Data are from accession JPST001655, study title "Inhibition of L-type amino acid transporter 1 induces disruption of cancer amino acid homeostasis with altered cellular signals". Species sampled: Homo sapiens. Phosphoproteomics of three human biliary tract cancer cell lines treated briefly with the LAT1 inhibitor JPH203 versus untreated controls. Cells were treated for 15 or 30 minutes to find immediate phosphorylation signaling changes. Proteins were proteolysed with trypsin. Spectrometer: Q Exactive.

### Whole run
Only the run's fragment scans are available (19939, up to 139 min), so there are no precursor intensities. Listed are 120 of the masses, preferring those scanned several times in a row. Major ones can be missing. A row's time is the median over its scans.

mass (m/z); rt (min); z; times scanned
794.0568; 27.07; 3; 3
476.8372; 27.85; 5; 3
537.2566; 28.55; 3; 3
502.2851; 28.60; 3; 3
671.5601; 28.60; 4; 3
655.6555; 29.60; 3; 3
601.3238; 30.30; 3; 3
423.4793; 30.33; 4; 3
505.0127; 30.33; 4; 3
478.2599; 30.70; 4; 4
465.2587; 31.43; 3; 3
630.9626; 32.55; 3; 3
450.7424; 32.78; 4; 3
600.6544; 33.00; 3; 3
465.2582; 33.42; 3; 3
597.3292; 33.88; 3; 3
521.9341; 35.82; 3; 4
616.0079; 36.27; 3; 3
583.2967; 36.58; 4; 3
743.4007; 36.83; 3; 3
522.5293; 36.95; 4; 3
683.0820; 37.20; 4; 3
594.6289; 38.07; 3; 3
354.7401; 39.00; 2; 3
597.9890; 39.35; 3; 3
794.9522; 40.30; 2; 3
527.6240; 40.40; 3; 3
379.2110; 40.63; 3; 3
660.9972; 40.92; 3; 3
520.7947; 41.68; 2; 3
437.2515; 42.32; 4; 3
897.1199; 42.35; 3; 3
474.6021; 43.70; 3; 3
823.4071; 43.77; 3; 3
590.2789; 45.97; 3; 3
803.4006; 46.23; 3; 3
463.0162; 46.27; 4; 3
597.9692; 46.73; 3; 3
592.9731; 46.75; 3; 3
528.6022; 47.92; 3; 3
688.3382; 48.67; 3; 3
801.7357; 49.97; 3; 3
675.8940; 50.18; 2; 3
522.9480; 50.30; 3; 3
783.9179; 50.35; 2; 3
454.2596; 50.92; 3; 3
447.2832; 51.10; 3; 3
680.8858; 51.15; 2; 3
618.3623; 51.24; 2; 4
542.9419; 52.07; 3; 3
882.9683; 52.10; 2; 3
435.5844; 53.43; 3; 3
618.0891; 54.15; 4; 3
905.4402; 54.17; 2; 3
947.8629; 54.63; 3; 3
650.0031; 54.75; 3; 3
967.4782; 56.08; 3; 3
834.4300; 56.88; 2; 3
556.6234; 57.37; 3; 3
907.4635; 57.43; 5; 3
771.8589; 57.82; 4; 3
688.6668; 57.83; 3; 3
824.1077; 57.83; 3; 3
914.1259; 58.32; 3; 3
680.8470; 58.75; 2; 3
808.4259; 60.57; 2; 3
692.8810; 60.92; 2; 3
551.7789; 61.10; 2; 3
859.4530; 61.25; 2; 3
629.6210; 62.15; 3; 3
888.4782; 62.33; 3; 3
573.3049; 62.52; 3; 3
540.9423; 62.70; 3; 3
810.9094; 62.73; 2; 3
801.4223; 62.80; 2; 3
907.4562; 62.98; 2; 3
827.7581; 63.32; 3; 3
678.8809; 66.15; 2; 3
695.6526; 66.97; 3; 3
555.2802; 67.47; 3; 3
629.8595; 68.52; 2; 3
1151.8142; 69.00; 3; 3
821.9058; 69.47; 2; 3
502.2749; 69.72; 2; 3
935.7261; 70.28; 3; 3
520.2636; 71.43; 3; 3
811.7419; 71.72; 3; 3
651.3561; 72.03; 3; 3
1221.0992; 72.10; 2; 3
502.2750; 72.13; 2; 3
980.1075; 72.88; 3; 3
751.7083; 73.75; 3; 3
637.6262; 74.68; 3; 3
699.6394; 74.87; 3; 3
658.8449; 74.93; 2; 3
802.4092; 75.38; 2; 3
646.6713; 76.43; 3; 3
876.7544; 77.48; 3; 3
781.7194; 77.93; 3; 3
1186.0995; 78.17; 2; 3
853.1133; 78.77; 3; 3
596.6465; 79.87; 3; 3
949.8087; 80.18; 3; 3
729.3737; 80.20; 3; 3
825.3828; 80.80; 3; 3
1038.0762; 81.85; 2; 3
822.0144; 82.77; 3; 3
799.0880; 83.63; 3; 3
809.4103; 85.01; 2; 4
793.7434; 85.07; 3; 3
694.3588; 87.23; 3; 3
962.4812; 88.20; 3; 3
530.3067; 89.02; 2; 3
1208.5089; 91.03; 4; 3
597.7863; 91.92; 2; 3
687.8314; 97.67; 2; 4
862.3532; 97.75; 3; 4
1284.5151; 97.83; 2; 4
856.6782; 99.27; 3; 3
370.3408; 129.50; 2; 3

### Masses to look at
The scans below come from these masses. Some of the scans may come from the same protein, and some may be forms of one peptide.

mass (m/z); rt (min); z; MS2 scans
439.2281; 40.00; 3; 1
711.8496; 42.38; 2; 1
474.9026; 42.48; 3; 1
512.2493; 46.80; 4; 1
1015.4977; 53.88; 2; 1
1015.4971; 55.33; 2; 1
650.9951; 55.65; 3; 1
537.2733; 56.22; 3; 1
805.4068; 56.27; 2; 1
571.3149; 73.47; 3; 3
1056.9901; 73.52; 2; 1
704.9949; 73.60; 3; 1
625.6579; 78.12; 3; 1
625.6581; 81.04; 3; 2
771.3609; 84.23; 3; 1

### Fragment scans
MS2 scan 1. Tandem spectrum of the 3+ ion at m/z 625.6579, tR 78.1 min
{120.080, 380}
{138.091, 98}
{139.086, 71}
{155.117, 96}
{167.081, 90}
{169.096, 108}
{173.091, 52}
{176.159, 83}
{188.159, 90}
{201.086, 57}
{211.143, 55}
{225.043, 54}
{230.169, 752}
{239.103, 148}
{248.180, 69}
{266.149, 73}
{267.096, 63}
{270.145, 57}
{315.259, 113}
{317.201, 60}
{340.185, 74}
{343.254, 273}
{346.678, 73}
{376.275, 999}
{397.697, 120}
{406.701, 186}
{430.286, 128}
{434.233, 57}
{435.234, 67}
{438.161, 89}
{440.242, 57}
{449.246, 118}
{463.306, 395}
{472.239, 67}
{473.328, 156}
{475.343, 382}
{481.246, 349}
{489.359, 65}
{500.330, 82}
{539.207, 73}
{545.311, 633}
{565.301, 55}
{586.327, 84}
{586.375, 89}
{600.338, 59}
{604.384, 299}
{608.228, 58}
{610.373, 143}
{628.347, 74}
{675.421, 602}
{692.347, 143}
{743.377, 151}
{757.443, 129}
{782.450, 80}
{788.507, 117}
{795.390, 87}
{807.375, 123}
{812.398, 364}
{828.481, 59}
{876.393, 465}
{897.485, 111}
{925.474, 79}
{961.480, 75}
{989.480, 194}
Peak labels: 230.169 is tag ion | 317.201 is b1 | 376.275 is y1 | 430.286 is b2 | 475.343 is y2 | 545.311 is b3 | 586.375 is y3-H2O | 604.384 is y3 | 628.347 is b4-CH4SO | 675.421 is y4 | 692.347 is b4 | 743.377 is b5-CH4SO | 788.507 is y5 | 807.375 is b5 | 876.393 is b6-H3PO4 | 989.480 is b7-H3PO4
Candidate: (tmt)-SLDM(ox)DS(ph)IIAEVK(tmt) [secure]

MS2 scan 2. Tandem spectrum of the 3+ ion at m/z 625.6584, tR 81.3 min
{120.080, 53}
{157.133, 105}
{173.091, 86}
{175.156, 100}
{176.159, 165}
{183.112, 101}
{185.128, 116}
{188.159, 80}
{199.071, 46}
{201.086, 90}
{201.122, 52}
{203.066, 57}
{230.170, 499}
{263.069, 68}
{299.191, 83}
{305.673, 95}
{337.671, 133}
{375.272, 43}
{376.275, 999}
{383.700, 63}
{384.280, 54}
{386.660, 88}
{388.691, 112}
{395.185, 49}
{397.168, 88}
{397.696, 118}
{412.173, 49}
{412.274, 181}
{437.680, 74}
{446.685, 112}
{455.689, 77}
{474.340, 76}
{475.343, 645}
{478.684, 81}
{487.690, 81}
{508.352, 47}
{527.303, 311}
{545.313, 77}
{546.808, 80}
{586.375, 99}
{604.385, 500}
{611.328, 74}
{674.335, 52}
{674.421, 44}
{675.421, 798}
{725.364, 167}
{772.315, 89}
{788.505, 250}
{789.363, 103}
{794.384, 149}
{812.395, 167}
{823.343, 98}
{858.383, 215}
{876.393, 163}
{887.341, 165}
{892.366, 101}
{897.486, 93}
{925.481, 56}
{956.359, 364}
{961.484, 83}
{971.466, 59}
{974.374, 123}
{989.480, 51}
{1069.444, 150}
The same precursor as scan 1, but 3 min later. A modification may sit on another residue here, which would move the fragments between the two sites. Recurring here: that scan's y1, y2, y3, y4 and y5.
Peak labels: 157.133 is int IA-CO | 173.091 is int AE-CO | 183.112 is int SI-H2O | 185.128 is int IA | 201.086 is int AE | 201.122 is int SI | 203.066 is int DS | 230.170 is tag ion | 263.069 is int DM(ox) | 376.275 is y1 | 397.168 is b1 | 412.274 is b2-H3PO4 | 475.343 is y2 | 527.303 is b3-H3PO4 | 586.375 is y3-H2O | 604.385 is y3 | 674.335 is b4-H3PO4 | 675.421 is y4 | 772.315 is b4 | 788.505 is y5 | 789.363 is b5-H3PO4 | 823.343 is b5-CH4SO | 876.393 is b6-H3PO4 | 887.341 is b5 | 956.359 is b6-H2O | 974.374 is b6 | 989.480 is b7-H3PO4 | 1069.444 is b7-H2O
Candidate: (tmt)-S(ph)LDM(ox)DSIIAEVK(tmt) [secure]

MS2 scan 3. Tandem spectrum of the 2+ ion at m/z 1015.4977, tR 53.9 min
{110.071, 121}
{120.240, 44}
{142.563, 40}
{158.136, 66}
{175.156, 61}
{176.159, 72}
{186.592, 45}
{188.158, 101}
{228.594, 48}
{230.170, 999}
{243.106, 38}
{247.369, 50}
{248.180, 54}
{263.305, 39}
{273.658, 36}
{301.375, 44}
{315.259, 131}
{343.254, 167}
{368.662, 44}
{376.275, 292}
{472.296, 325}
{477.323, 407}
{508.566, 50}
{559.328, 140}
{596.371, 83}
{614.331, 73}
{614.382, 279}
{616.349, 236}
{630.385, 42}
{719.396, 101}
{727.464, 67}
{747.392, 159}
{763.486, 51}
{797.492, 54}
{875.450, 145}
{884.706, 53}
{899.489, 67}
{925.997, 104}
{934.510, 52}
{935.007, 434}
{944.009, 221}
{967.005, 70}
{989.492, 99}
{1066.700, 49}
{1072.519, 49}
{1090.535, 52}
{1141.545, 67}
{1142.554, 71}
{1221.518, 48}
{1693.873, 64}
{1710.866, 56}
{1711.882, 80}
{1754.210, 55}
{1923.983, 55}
Peak labels: 110.071 is immonium H | 230.170 is tag ion | 243.106 is int QN | 315.259 is a1 | 343.254 is b1 | 376.275 is y1 | 472.296 is b2 | 477.323 is y2 | 559.328 is b3 | 596.371 is y3-H2O | 614.382 is y3 | 616.349 is b4 | 719.396 is a5 | 727.464 is y4 | 747.392 is b5 | 875.450 is b6 | 989.492 is b7
Candidate: (tmt)-LESGMQNM(ox)S(ph)IHTK(tmt) [secure]

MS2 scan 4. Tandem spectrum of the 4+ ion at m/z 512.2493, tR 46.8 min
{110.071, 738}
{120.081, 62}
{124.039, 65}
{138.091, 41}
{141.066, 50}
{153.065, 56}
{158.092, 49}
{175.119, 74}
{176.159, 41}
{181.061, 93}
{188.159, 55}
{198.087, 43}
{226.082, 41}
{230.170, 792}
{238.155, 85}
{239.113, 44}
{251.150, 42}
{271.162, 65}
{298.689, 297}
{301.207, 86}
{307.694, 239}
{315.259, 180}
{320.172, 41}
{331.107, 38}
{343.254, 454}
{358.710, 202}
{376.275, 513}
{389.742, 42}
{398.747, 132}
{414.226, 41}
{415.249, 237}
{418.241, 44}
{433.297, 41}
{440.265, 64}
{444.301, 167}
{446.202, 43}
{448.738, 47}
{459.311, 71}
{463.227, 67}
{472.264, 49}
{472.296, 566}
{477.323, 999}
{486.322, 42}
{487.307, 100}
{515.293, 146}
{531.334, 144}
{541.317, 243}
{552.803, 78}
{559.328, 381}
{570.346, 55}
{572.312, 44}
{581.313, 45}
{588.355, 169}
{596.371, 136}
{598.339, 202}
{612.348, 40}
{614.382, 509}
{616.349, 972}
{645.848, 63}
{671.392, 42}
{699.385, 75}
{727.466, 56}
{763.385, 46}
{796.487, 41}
Compared with scan 3, the neutral mass is about 15.99 Da heavier. The peaks in common include that scan's b1, b2, b3, b4, y1, y2, y3 and y4. Moved by the same mass: that scan's b5 to 763.385.
Peak labels: 110.071 is immonium H | 230.170 is tag ion | 239.113 is int HT | 251.150 is int IH | 298.689 is y3-H2O++ | 307.694 is y3++ | 315.259 is a1 | 343.254 is b1 | 376.275 is y1 | 398.747 is y5-H3PO4++ | 444.301 is a2 | 459.311 is y2-H2O | 472.264 is y6-H3PO4++ | 472.296 is b2 | 477.323 is y2 | 531.334 is a3 | 541.317 is b3-H2O | 559.328 is b3 | 588.355 is a4 | 596.371 is y3-H2O | 598.339 is b4-H2O | 614.382 is y3 | 616.349 is b4 | 699.385 is b5-CH4SO | 727.466 is y4 | 763.385 is b5 | 796.487 is y5-H3PO4
Candidate: (tmt)-LESGM(ox)QNM(ox)S(ph)IHTK(tmt) [secure]

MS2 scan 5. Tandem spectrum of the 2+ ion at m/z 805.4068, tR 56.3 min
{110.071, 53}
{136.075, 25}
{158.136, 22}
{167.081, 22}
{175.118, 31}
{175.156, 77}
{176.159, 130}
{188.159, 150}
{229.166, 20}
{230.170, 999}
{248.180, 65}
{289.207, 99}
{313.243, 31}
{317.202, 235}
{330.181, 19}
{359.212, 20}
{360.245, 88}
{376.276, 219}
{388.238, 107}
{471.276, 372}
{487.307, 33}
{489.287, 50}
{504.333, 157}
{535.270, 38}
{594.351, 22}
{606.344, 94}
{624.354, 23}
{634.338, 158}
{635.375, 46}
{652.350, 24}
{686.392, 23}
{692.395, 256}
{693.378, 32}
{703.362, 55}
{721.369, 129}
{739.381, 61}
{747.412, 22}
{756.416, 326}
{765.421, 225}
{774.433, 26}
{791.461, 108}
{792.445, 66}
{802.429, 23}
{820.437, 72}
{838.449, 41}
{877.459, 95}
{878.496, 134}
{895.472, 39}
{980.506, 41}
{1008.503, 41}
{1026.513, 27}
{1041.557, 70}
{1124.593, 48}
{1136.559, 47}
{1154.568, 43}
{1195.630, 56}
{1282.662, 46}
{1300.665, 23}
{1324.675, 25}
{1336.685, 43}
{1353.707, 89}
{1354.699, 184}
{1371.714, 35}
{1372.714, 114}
Peak labels: 136.075 is immonium Y | 230.170 is tag ion | 289.207 is a1 | 317.202 is b1 | 360.245 is a2 | 376.276 is y1 | 388.238 is b2 | 471.276 is b3-H3PO4 | 487.307 is y2-NH3 | 504.333 is y2 | 634.338 is b4-H3PO4 | 635.375 is y3 | 692.395 is y4 | 721.369 is b5-H3PO4 | 756.416 is p-H3PO4++ | 774.433 is y5-NH3 | 791.461 is y5 | 820.437 is b6-H3PO4 | 877.459 is b7-H3PO4 | 878.496 is y6 | 1008.503 is b8-H3PO4 | 1041.557 is y7 | 1124.593 is y8-H3PO4 | 1136.559 is b9-H3PO4 | 1195.630 is y9-H3PO4
Candidate: (tmt)-SAT(ph)YSVGMQK(tmt) [probable]; (tmt)-SATYS(ph)VGMQK(tmt) [outside chance]

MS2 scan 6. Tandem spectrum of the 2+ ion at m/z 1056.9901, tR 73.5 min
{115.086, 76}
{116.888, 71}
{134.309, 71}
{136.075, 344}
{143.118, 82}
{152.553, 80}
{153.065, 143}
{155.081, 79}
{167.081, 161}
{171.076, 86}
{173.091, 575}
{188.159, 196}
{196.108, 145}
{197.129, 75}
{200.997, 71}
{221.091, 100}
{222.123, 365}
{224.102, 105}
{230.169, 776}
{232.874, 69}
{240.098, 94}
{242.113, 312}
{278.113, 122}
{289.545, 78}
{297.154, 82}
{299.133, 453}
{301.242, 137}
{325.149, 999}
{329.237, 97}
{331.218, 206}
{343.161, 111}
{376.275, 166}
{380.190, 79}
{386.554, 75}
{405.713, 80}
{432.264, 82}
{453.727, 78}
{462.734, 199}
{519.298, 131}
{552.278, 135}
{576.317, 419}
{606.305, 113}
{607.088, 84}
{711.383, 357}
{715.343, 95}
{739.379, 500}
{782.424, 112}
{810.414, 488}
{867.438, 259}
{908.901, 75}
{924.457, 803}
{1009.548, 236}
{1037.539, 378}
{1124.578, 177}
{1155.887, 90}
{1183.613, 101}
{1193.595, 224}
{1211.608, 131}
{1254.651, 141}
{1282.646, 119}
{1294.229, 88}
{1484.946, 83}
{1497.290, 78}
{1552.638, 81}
Peak labels: 136.075 is immonium Y | 155.081 is y2-H2O | 173.091 is y2 | 221.091 is int GY | 230.169 is tag ion | 242.113 is y3-H3PO4 | 278.113 is int YGG | 331.218 is b1 | 343.161 is y4-H3PO4 | 432.264 is b2 | 519.298 is b3 | 576.317 is b4 | 711.383 is a5 | 739.379 is b5 | 782.424 is a6 | 810.414 is b6 | 867.438 is b7 | 924.457 is b8 | 1009.548 is a9 | 1037.539 is b9 | 1124.578 is b10 | 1183.613 is a11 | 1193.595 is b11-H2O | 1211.608 is b11 | 1254.651 is a12 | 1282.646 is b12
Candidate: (tmt)-TTSGYAGGLSSAYGGLTS(ph)PG [probable]

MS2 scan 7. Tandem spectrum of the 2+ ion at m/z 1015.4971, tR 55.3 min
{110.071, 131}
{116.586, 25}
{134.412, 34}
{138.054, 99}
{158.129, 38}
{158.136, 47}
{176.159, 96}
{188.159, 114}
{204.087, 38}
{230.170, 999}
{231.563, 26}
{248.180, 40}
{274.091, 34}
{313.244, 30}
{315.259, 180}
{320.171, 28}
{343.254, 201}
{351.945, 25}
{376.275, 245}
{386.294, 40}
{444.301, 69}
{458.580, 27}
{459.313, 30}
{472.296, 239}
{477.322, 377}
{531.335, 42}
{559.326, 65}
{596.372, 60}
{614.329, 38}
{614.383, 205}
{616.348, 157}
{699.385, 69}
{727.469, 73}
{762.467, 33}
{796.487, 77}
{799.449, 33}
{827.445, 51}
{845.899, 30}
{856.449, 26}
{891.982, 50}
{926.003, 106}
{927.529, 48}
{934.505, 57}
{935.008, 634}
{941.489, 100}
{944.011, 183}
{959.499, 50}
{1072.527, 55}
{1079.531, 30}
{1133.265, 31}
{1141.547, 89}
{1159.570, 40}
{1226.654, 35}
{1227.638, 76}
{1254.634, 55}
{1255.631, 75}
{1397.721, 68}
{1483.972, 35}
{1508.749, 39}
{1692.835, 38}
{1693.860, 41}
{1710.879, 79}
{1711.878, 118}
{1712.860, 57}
The same precursor as scan 3. A modification may sit on another residue here, which would move the fragments between the two sites. The peaks in common include scan 3's b1, b2, b3, b4, y1, y2, y3 and y4.
Peak labels: 110.071 is immonium H | 230.170 is tag ion | 315.259 is a1 | 343.254 is b1 | 376.275 is y1 | 444.301 is a2 | 459.313 is y2-H2O | 472.296 is b2 | 477.322 is y2 | 531.335 is a3 | 559.326 is b3 | 596.372 is y3-H2O | 614.383 is y3 | 616.348 is b4 | 699.385 is b5-CH4SO | 727.469 is y4 | 796.487 is y5-H3PO4 | 827.445 is b6-CH4SO | 927.529 is y6-H3PO4 | 941.489 is b7-CH4SO | 1072.527 is b8-CH4SO
Candidate: (tmt)-LESGM(ox)QNMS(ph)IHTK(tmt) [probable]

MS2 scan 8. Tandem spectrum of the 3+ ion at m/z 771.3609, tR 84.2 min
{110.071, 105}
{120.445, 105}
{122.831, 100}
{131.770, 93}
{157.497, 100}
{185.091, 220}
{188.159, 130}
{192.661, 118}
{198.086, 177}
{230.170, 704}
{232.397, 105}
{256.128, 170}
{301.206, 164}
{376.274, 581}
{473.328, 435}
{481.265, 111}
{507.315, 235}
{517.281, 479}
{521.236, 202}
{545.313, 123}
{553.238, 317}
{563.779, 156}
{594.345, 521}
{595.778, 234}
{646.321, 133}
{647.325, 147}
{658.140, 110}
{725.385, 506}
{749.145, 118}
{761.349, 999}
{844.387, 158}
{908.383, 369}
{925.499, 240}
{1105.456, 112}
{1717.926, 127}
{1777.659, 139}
Peak labels: 230.170 is tag ion | 301.206 is b1 | 376.274 is y1 | 507.315 is y2 | 517.281 is b3 | 594.345 is y3 | 646.321 is b4 | 725.385 is y4 | 761.349 is b5 | 844.387 is b6-CH4SO | 908.383 is b6 | 925.499 is y6 | 1105.456 is b8-H3PO4
Candidate: (tmt)-ATDEDM(ox)QS(ph)LASLMSMK(tmt) [secure]

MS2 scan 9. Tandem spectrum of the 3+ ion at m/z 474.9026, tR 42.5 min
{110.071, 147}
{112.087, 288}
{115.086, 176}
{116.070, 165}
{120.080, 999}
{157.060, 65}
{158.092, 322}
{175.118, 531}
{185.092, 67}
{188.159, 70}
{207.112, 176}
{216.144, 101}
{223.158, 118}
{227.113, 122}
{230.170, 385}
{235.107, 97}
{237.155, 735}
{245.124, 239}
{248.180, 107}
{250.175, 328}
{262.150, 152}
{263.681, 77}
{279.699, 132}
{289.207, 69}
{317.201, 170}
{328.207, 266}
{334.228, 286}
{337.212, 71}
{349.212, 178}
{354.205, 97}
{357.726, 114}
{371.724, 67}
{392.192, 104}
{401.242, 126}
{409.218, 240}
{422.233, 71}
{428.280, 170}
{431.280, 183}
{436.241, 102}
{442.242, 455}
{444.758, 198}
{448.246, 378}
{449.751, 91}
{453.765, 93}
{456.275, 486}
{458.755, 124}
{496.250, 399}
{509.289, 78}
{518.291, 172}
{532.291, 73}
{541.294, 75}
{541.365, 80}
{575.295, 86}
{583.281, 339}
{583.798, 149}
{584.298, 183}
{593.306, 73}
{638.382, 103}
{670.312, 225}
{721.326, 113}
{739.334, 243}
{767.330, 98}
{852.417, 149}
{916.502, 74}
Peak labels: 112.087 is immonium R-NH3 | 120.080 is immonium F | 158.092 is y1-NH3 | 175.118 is y1 | 207.112 is int SF-CO | 230.170 is tag ion | 235.107 is int SF | 237.155 is b2++ | 245.124 is y2-NH3 | 262.150 is y2 | 289.207 is a1 | 317.201 is b1 | 328.207 is b4-H3PO4++ | 371.724 is b5-H3PO4++ | 392.192 is y3-NH3 | 409.218 is y3 | 442.242 is p-H3PO4+++ | 456.275 is b2-NH3 | 458.755 is b7-H3PO4++ | 496.250 is y4 | 532.291 is b8-H3PO4++ | 583.281 is y5 | 670.312 is y6 | 739.334 is y7-H3PO4 | 852.417 is y8-H3PO4 | 916.502 is b7-H3PO4
Candidate: (tmt)-SRIS(ph)SSSFSR [probable]

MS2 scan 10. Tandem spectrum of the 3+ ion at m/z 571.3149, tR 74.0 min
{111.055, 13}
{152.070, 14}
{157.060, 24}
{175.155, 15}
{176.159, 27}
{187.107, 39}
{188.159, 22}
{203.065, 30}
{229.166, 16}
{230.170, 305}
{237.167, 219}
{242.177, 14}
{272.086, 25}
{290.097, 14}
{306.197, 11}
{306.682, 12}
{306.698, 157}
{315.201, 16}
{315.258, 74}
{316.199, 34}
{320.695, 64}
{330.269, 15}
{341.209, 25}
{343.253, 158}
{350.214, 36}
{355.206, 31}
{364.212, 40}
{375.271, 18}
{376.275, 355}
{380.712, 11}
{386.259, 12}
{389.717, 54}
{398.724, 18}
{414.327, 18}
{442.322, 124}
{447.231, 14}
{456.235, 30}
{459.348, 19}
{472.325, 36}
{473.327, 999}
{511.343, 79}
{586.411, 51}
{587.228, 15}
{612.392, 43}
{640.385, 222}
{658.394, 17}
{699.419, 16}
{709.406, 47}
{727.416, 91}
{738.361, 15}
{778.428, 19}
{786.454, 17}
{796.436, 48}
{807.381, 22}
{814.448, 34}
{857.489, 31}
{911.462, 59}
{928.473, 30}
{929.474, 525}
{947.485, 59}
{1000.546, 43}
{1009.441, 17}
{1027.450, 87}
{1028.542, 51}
Peak labels: 203.065 is int SD | 230.170 is tag ion | 237.167 is y2++ | 272.086 is int SSD-H2O | 290.097 is int SSD | 315.258 is a1 | 343.253 is b1 | 376.275 is y1 | 414.327 is a2 | 442.322 is b2 | 473.327 is y2 | 511.343 is b3-H3PO4 | 586.411 is y3 | 640.385 is b4-H3PO4 | 727.416 is b5-H3PO4 | 738.361 is b4 | 807.381 is b5-H2O | 814.448 is b6-H3PO4 | 929.474 is b7-H3PO4 | 1009.441 is b7-H2O | 1027.450 is b7 | 1028.542 is b8-H3PO4
Candidate: (tmt)-LVS(ph)ESSDVLPK(tmt) [secure]

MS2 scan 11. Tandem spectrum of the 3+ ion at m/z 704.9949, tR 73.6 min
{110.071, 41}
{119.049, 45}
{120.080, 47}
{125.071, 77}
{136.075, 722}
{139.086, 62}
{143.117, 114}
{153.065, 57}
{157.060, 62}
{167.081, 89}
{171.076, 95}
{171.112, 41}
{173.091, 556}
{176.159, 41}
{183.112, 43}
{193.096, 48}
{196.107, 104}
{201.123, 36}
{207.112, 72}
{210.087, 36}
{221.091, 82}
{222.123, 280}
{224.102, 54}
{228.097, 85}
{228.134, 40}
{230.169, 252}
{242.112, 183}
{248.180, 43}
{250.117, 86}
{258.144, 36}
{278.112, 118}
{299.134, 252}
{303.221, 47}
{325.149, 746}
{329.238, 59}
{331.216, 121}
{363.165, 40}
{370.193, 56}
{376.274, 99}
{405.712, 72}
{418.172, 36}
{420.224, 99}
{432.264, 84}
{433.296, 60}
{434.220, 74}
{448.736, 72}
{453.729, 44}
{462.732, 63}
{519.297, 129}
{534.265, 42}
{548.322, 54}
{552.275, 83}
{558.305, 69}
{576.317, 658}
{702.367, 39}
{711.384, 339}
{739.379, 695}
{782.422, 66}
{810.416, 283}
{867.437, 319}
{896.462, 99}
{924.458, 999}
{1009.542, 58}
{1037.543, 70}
Same neutral mass as scan 6, at another charge and at about the same time. The peaks in common include scan 6's b3, b4, b5, b6, b7, b8, b9 and y2.
Peak labels: 136.075 is immonium Y | 143.117 is int GL-CO | 171.112 is int GL | 173.091 is y2 | 183.112 is int LS-H2O | 193.096 is int GY-CO | 201.123 is int LS | 221.091 is int GY | 228.134 is int GGL | 230.169 is tag ion | 242.112 is y3-H3PO4 | 258.144 is int GLS | 278.112 is int YGG | 303.221 is a1 | 331.216 is b1 | 432.264 is b2 | 519.297 is b3 | 548.322 is a4 | 558.305 is b4-H2O | 576.317 is b4 | 711.384 is a5 | 739.379 is b5 | 782.422 is a6 | 810.416 is b6 | 867.437 is b7 | 896.462 is a8 | 924.458 is b8 | 1009.542 is a9 | 1037.543 is b9
Candidate: (tmt)-TTSGYAGGLSSAYGGLTS(ph)PG [favoured]; (tmt)-TTSGYAGGLS(ph)SAYGGLTSPG [outside chance]; (tmt)-TTSGYAGGLSS(ph)AYGGLTSPG [outside chance]

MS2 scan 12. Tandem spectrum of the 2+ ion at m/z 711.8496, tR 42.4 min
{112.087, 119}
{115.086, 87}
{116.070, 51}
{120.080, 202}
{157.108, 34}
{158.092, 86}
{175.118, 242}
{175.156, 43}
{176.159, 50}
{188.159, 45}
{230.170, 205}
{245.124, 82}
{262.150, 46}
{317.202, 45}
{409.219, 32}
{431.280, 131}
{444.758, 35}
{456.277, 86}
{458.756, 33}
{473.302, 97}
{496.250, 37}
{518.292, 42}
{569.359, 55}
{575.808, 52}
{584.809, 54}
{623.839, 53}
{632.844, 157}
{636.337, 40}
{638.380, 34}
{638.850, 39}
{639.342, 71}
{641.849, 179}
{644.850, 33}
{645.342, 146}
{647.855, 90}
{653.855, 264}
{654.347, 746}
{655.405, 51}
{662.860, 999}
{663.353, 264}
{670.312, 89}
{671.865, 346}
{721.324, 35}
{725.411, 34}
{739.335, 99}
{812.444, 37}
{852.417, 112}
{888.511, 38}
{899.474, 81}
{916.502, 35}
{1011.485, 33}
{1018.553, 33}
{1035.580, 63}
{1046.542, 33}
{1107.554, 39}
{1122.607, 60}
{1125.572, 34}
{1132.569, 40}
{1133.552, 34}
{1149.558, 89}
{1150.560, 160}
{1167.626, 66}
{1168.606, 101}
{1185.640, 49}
The same neutral mass as scan 9, at another charge and at about the same time. Shared peaks include scan 9's b1, y1, y2, y3, y4 and y6.
Peak labels: 112.087 is immonium R-NH3 | 120.080 is immonium F | 157.108 is y1-H2O | 158.092 is y1-NH3 | 175.118 is y1 | 230.170 is tag ion | 245.124 is y2-NH3 | 262.150 is y2 | 317.202 is b1 | 409.219 is y3 | 456.277 is b2-NH3 | 458.756 is b7-H3PO4++ | 473.302 is b2 | 496.250 is y4 | 569.359 is b3-NH3 | 575.808 is b9-H3PO4++ | 655.405 is b4-H3PO4 | 662.860 is p-H3PO4++ | 670.312 is y6 | 739.335 is y7-H3PO4 | 852.417 is y8-H3PO4 | 916.502 is b7-H3PO4
Candidate: (tmt)-SRIS(ph)SSSFSR [probable]

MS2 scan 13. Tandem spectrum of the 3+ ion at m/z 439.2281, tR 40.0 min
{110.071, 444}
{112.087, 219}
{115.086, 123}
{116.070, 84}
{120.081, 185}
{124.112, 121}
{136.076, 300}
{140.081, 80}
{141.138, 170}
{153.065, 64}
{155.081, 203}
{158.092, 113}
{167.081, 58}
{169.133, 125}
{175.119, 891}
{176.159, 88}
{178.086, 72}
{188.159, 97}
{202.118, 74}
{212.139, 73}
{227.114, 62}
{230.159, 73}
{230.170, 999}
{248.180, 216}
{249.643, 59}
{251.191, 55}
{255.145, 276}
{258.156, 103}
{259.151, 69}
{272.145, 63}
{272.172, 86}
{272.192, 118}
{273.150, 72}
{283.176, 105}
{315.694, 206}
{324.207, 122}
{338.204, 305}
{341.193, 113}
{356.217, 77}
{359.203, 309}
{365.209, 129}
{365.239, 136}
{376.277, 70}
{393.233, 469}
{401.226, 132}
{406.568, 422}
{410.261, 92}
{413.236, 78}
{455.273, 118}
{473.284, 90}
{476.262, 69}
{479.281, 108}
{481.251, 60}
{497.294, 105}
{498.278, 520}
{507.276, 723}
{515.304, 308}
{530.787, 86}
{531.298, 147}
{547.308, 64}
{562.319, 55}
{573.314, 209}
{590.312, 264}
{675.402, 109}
Peak labels: 112.087 is immonium R-NH3 | 136.076 is immonium Y | 158.092 is y1-NH3 | 175.119 is y1 | 230.170 is tag ion | 249.643 is y4-NH3++ | 258.156 is y4++ | 341.193 is int PSR | 356.217 is y6-H3PO4++ | 365.239 is a1 | 393.233 is b1 | 401.226 is y3-NH3 | 406.568 is p-H3PO4+++ | 413.236 is y7-H3PO4++ | 479.281 is a2 | 497.294 is y4-H2O | 498.278 is y4-NH3 | 507.276 is b2 | 515.304 is y4 | 590.312 is b3-H3PO4
Candidate: (tmt)-YNT(ph)LPSRR [secure]

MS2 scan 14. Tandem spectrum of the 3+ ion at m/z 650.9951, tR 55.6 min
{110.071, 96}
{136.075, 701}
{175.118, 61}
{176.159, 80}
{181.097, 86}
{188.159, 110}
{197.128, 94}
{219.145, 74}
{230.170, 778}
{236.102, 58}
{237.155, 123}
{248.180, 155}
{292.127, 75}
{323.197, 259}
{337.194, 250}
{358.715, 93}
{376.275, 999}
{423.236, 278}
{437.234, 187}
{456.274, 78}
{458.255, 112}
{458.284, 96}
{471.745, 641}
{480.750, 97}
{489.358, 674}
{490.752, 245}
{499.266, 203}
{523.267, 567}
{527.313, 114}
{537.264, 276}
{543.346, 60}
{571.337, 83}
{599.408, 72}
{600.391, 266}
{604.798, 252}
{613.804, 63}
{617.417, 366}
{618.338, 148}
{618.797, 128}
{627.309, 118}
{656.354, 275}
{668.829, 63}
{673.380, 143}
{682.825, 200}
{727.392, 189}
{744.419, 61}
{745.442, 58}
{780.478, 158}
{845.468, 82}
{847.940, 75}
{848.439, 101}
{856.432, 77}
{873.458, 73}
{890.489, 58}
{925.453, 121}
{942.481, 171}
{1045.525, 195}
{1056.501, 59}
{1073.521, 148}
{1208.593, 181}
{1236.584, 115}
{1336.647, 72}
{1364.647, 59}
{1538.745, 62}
Peak labels: 136.075 is immonium Y | 230.170 is tag ion | 237.155 is b2++ | 292.127 is int YQ | 337.194 is b4++ | 376.275 is y1 | 437.234 is b6++ | 471.745 is b7-H3PO4++ | 489.358 is y2 | 527.313 is b3-NH3 | 537.264 is b8-H3PO4++ | 599.408 is y3-H2O | 600.391 is y3-NH3 | 617.417 is y3 | 618.338 is p-H3PO4+++ | 618.797 is b9-H3PO4++ | 656.354 is b4-NH3 | 673.380 is b4 | 682.825 is b10-H3PO4++ | 727.392 is b5-NH3 | 744.419 is b5 | 780.478 is y4 | 845.468 is a6 | 856.432 is b6-NH3 | 873.458 is b6 | 942.481 is b7-H3PO4 | 1073.521 is b8-H3PO4 | 1236.584 is b9-H3PO4 | 1364.647 is b10-H3PO4
Candidate: (tmt)-SRAEAES(ph)MYQIK(tmt) [secure]

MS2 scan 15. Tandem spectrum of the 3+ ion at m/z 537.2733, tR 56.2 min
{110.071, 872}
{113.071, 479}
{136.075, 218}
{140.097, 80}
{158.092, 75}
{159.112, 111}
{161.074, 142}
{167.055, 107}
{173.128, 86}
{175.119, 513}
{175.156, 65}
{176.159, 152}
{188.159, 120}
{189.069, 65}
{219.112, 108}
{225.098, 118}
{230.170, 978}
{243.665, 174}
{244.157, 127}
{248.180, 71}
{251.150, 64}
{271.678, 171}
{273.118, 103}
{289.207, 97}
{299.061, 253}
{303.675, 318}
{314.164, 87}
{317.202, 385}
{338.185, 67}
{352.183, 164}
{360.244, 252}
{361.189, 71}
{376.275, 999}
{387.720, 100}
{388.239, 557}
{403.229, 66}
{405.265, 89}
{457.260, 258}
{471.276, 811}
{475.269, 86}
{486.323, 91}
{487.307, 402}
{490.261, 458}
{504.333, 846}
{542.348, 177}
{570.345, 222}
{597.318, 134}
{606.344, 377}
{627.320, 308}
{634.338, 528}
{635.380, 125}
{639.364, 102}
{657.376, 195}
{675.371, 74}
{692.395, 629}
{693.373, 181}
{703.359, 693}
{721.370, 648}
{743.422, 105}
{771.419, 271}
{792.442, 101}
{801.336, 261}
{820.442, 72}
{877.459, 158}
The same neutral mass as scan 5, in a different charge state and at about the same time. The peaks in common include scan 5's b1, b2, y1, y2 and y4.
Peak labels: 136.075 is immonium Y | 161.074 is int GM-CO | 189.069 is int GM | 230.170 is tag ion | 244.157 is y2-NH3++ | 289.207 is a1 | 317.202 is b1 | 338.185 is y4-NH3++ | 360.244 is a2 | 376.275 is y1 | 387.720 is y5-NH3++ | 388.239 is b2 | 471.276 is b3-H3PO4 | 486.323 is y2-H2O | 487.307 is y2-NH3 | 504.333 is y2 | 634.338 is b4-H3PO4 | 675.371 is y4-NH3 | 692.395 is y4 | 721.370 is b5-H3PO4 | 801.336 is b5-H2O | 820.442 is b6-H3PO4 | 877.459 is b7-H3PO4
Candidate: (tmt)-SAT(ph)YSVGMQK(tmt) [secure]

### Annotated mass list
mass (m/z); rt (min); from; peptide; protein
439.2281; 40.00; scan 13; (tmt)-YNT(ph)LPSRR; FMNL2
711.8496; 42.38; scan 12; (tmt)-SRIS(ph)SSSFSR; KRT8 (or a close relative)
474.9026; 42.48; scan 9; (tmt)-SRIS(ph)SSSFSR; KRT8 (or a close relative)
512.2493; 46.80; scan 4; (tmt)-LESGM(ox)QNM(ox)S(ph)IHTK(tmt); KRT8 (or a close relative)
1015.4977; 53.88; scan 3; (tmt)-LESGMQNM(ox)S(ph)IHTK(tmt); KRT8 (or a close relative)
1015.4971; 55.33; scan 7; (tmt)-LESGM(ox)QNMS(ph)IHTK(tmt); KRT8 (or a close relative)
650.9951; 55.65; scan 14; (tmt)-SRAEAES(ph)MYQIK(tmt); KRT8 (or a close relative)
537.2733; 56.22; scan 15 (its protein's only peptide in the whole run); (tmt)-SAT(ph)YSVGMQK(tmt); RHPN2 (or a close relative) (rests on one peptide)
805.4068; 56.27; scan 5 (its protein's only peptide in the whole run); (tmt)-SAT(ph)YSVGMQK(tmt) (site uncertain); RHPN2 (or a close relative) (rests on one peptide)
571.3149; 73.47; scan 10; (tmt)-LVS(ph)ESSDVLPK(tmt); KRT8 (or a close relative)
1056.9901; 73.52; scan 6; (tmt)-TTSGYAGGLSSAYGGLTS(ph)PG; KRT8 (or a close relative)
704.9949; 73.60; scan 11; (tmt)-TTSGYAGGLSSAYGGLTS(ph)PG (site uncertain); KRT8 (or a close relative)
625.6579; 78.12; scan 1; (tmt)-SLDM(ox)DS(ph)IIAEVK(tmt); KRT8 (or a close relative)
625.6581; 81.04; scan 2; (tmt)-S(ph)LDM(ox)DSIIAEVK(tmt); KRT8 (or a close relative)
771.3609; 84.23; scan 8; (tmt)-ATDEDM(ox)QS(ph)LASLMSMK(tmt); EHBP1

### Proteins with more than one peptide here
- Scans 1, 2, 3, 4, 6, 7, 9, 10, 11, 12 and 14: 6 peptides of Keratin, type II cytoskeletal 8 (KRT8, P05787). These scans cover residues 31-40, 253-264, 274-285, 402-434 and 473-483 of its 483 residues.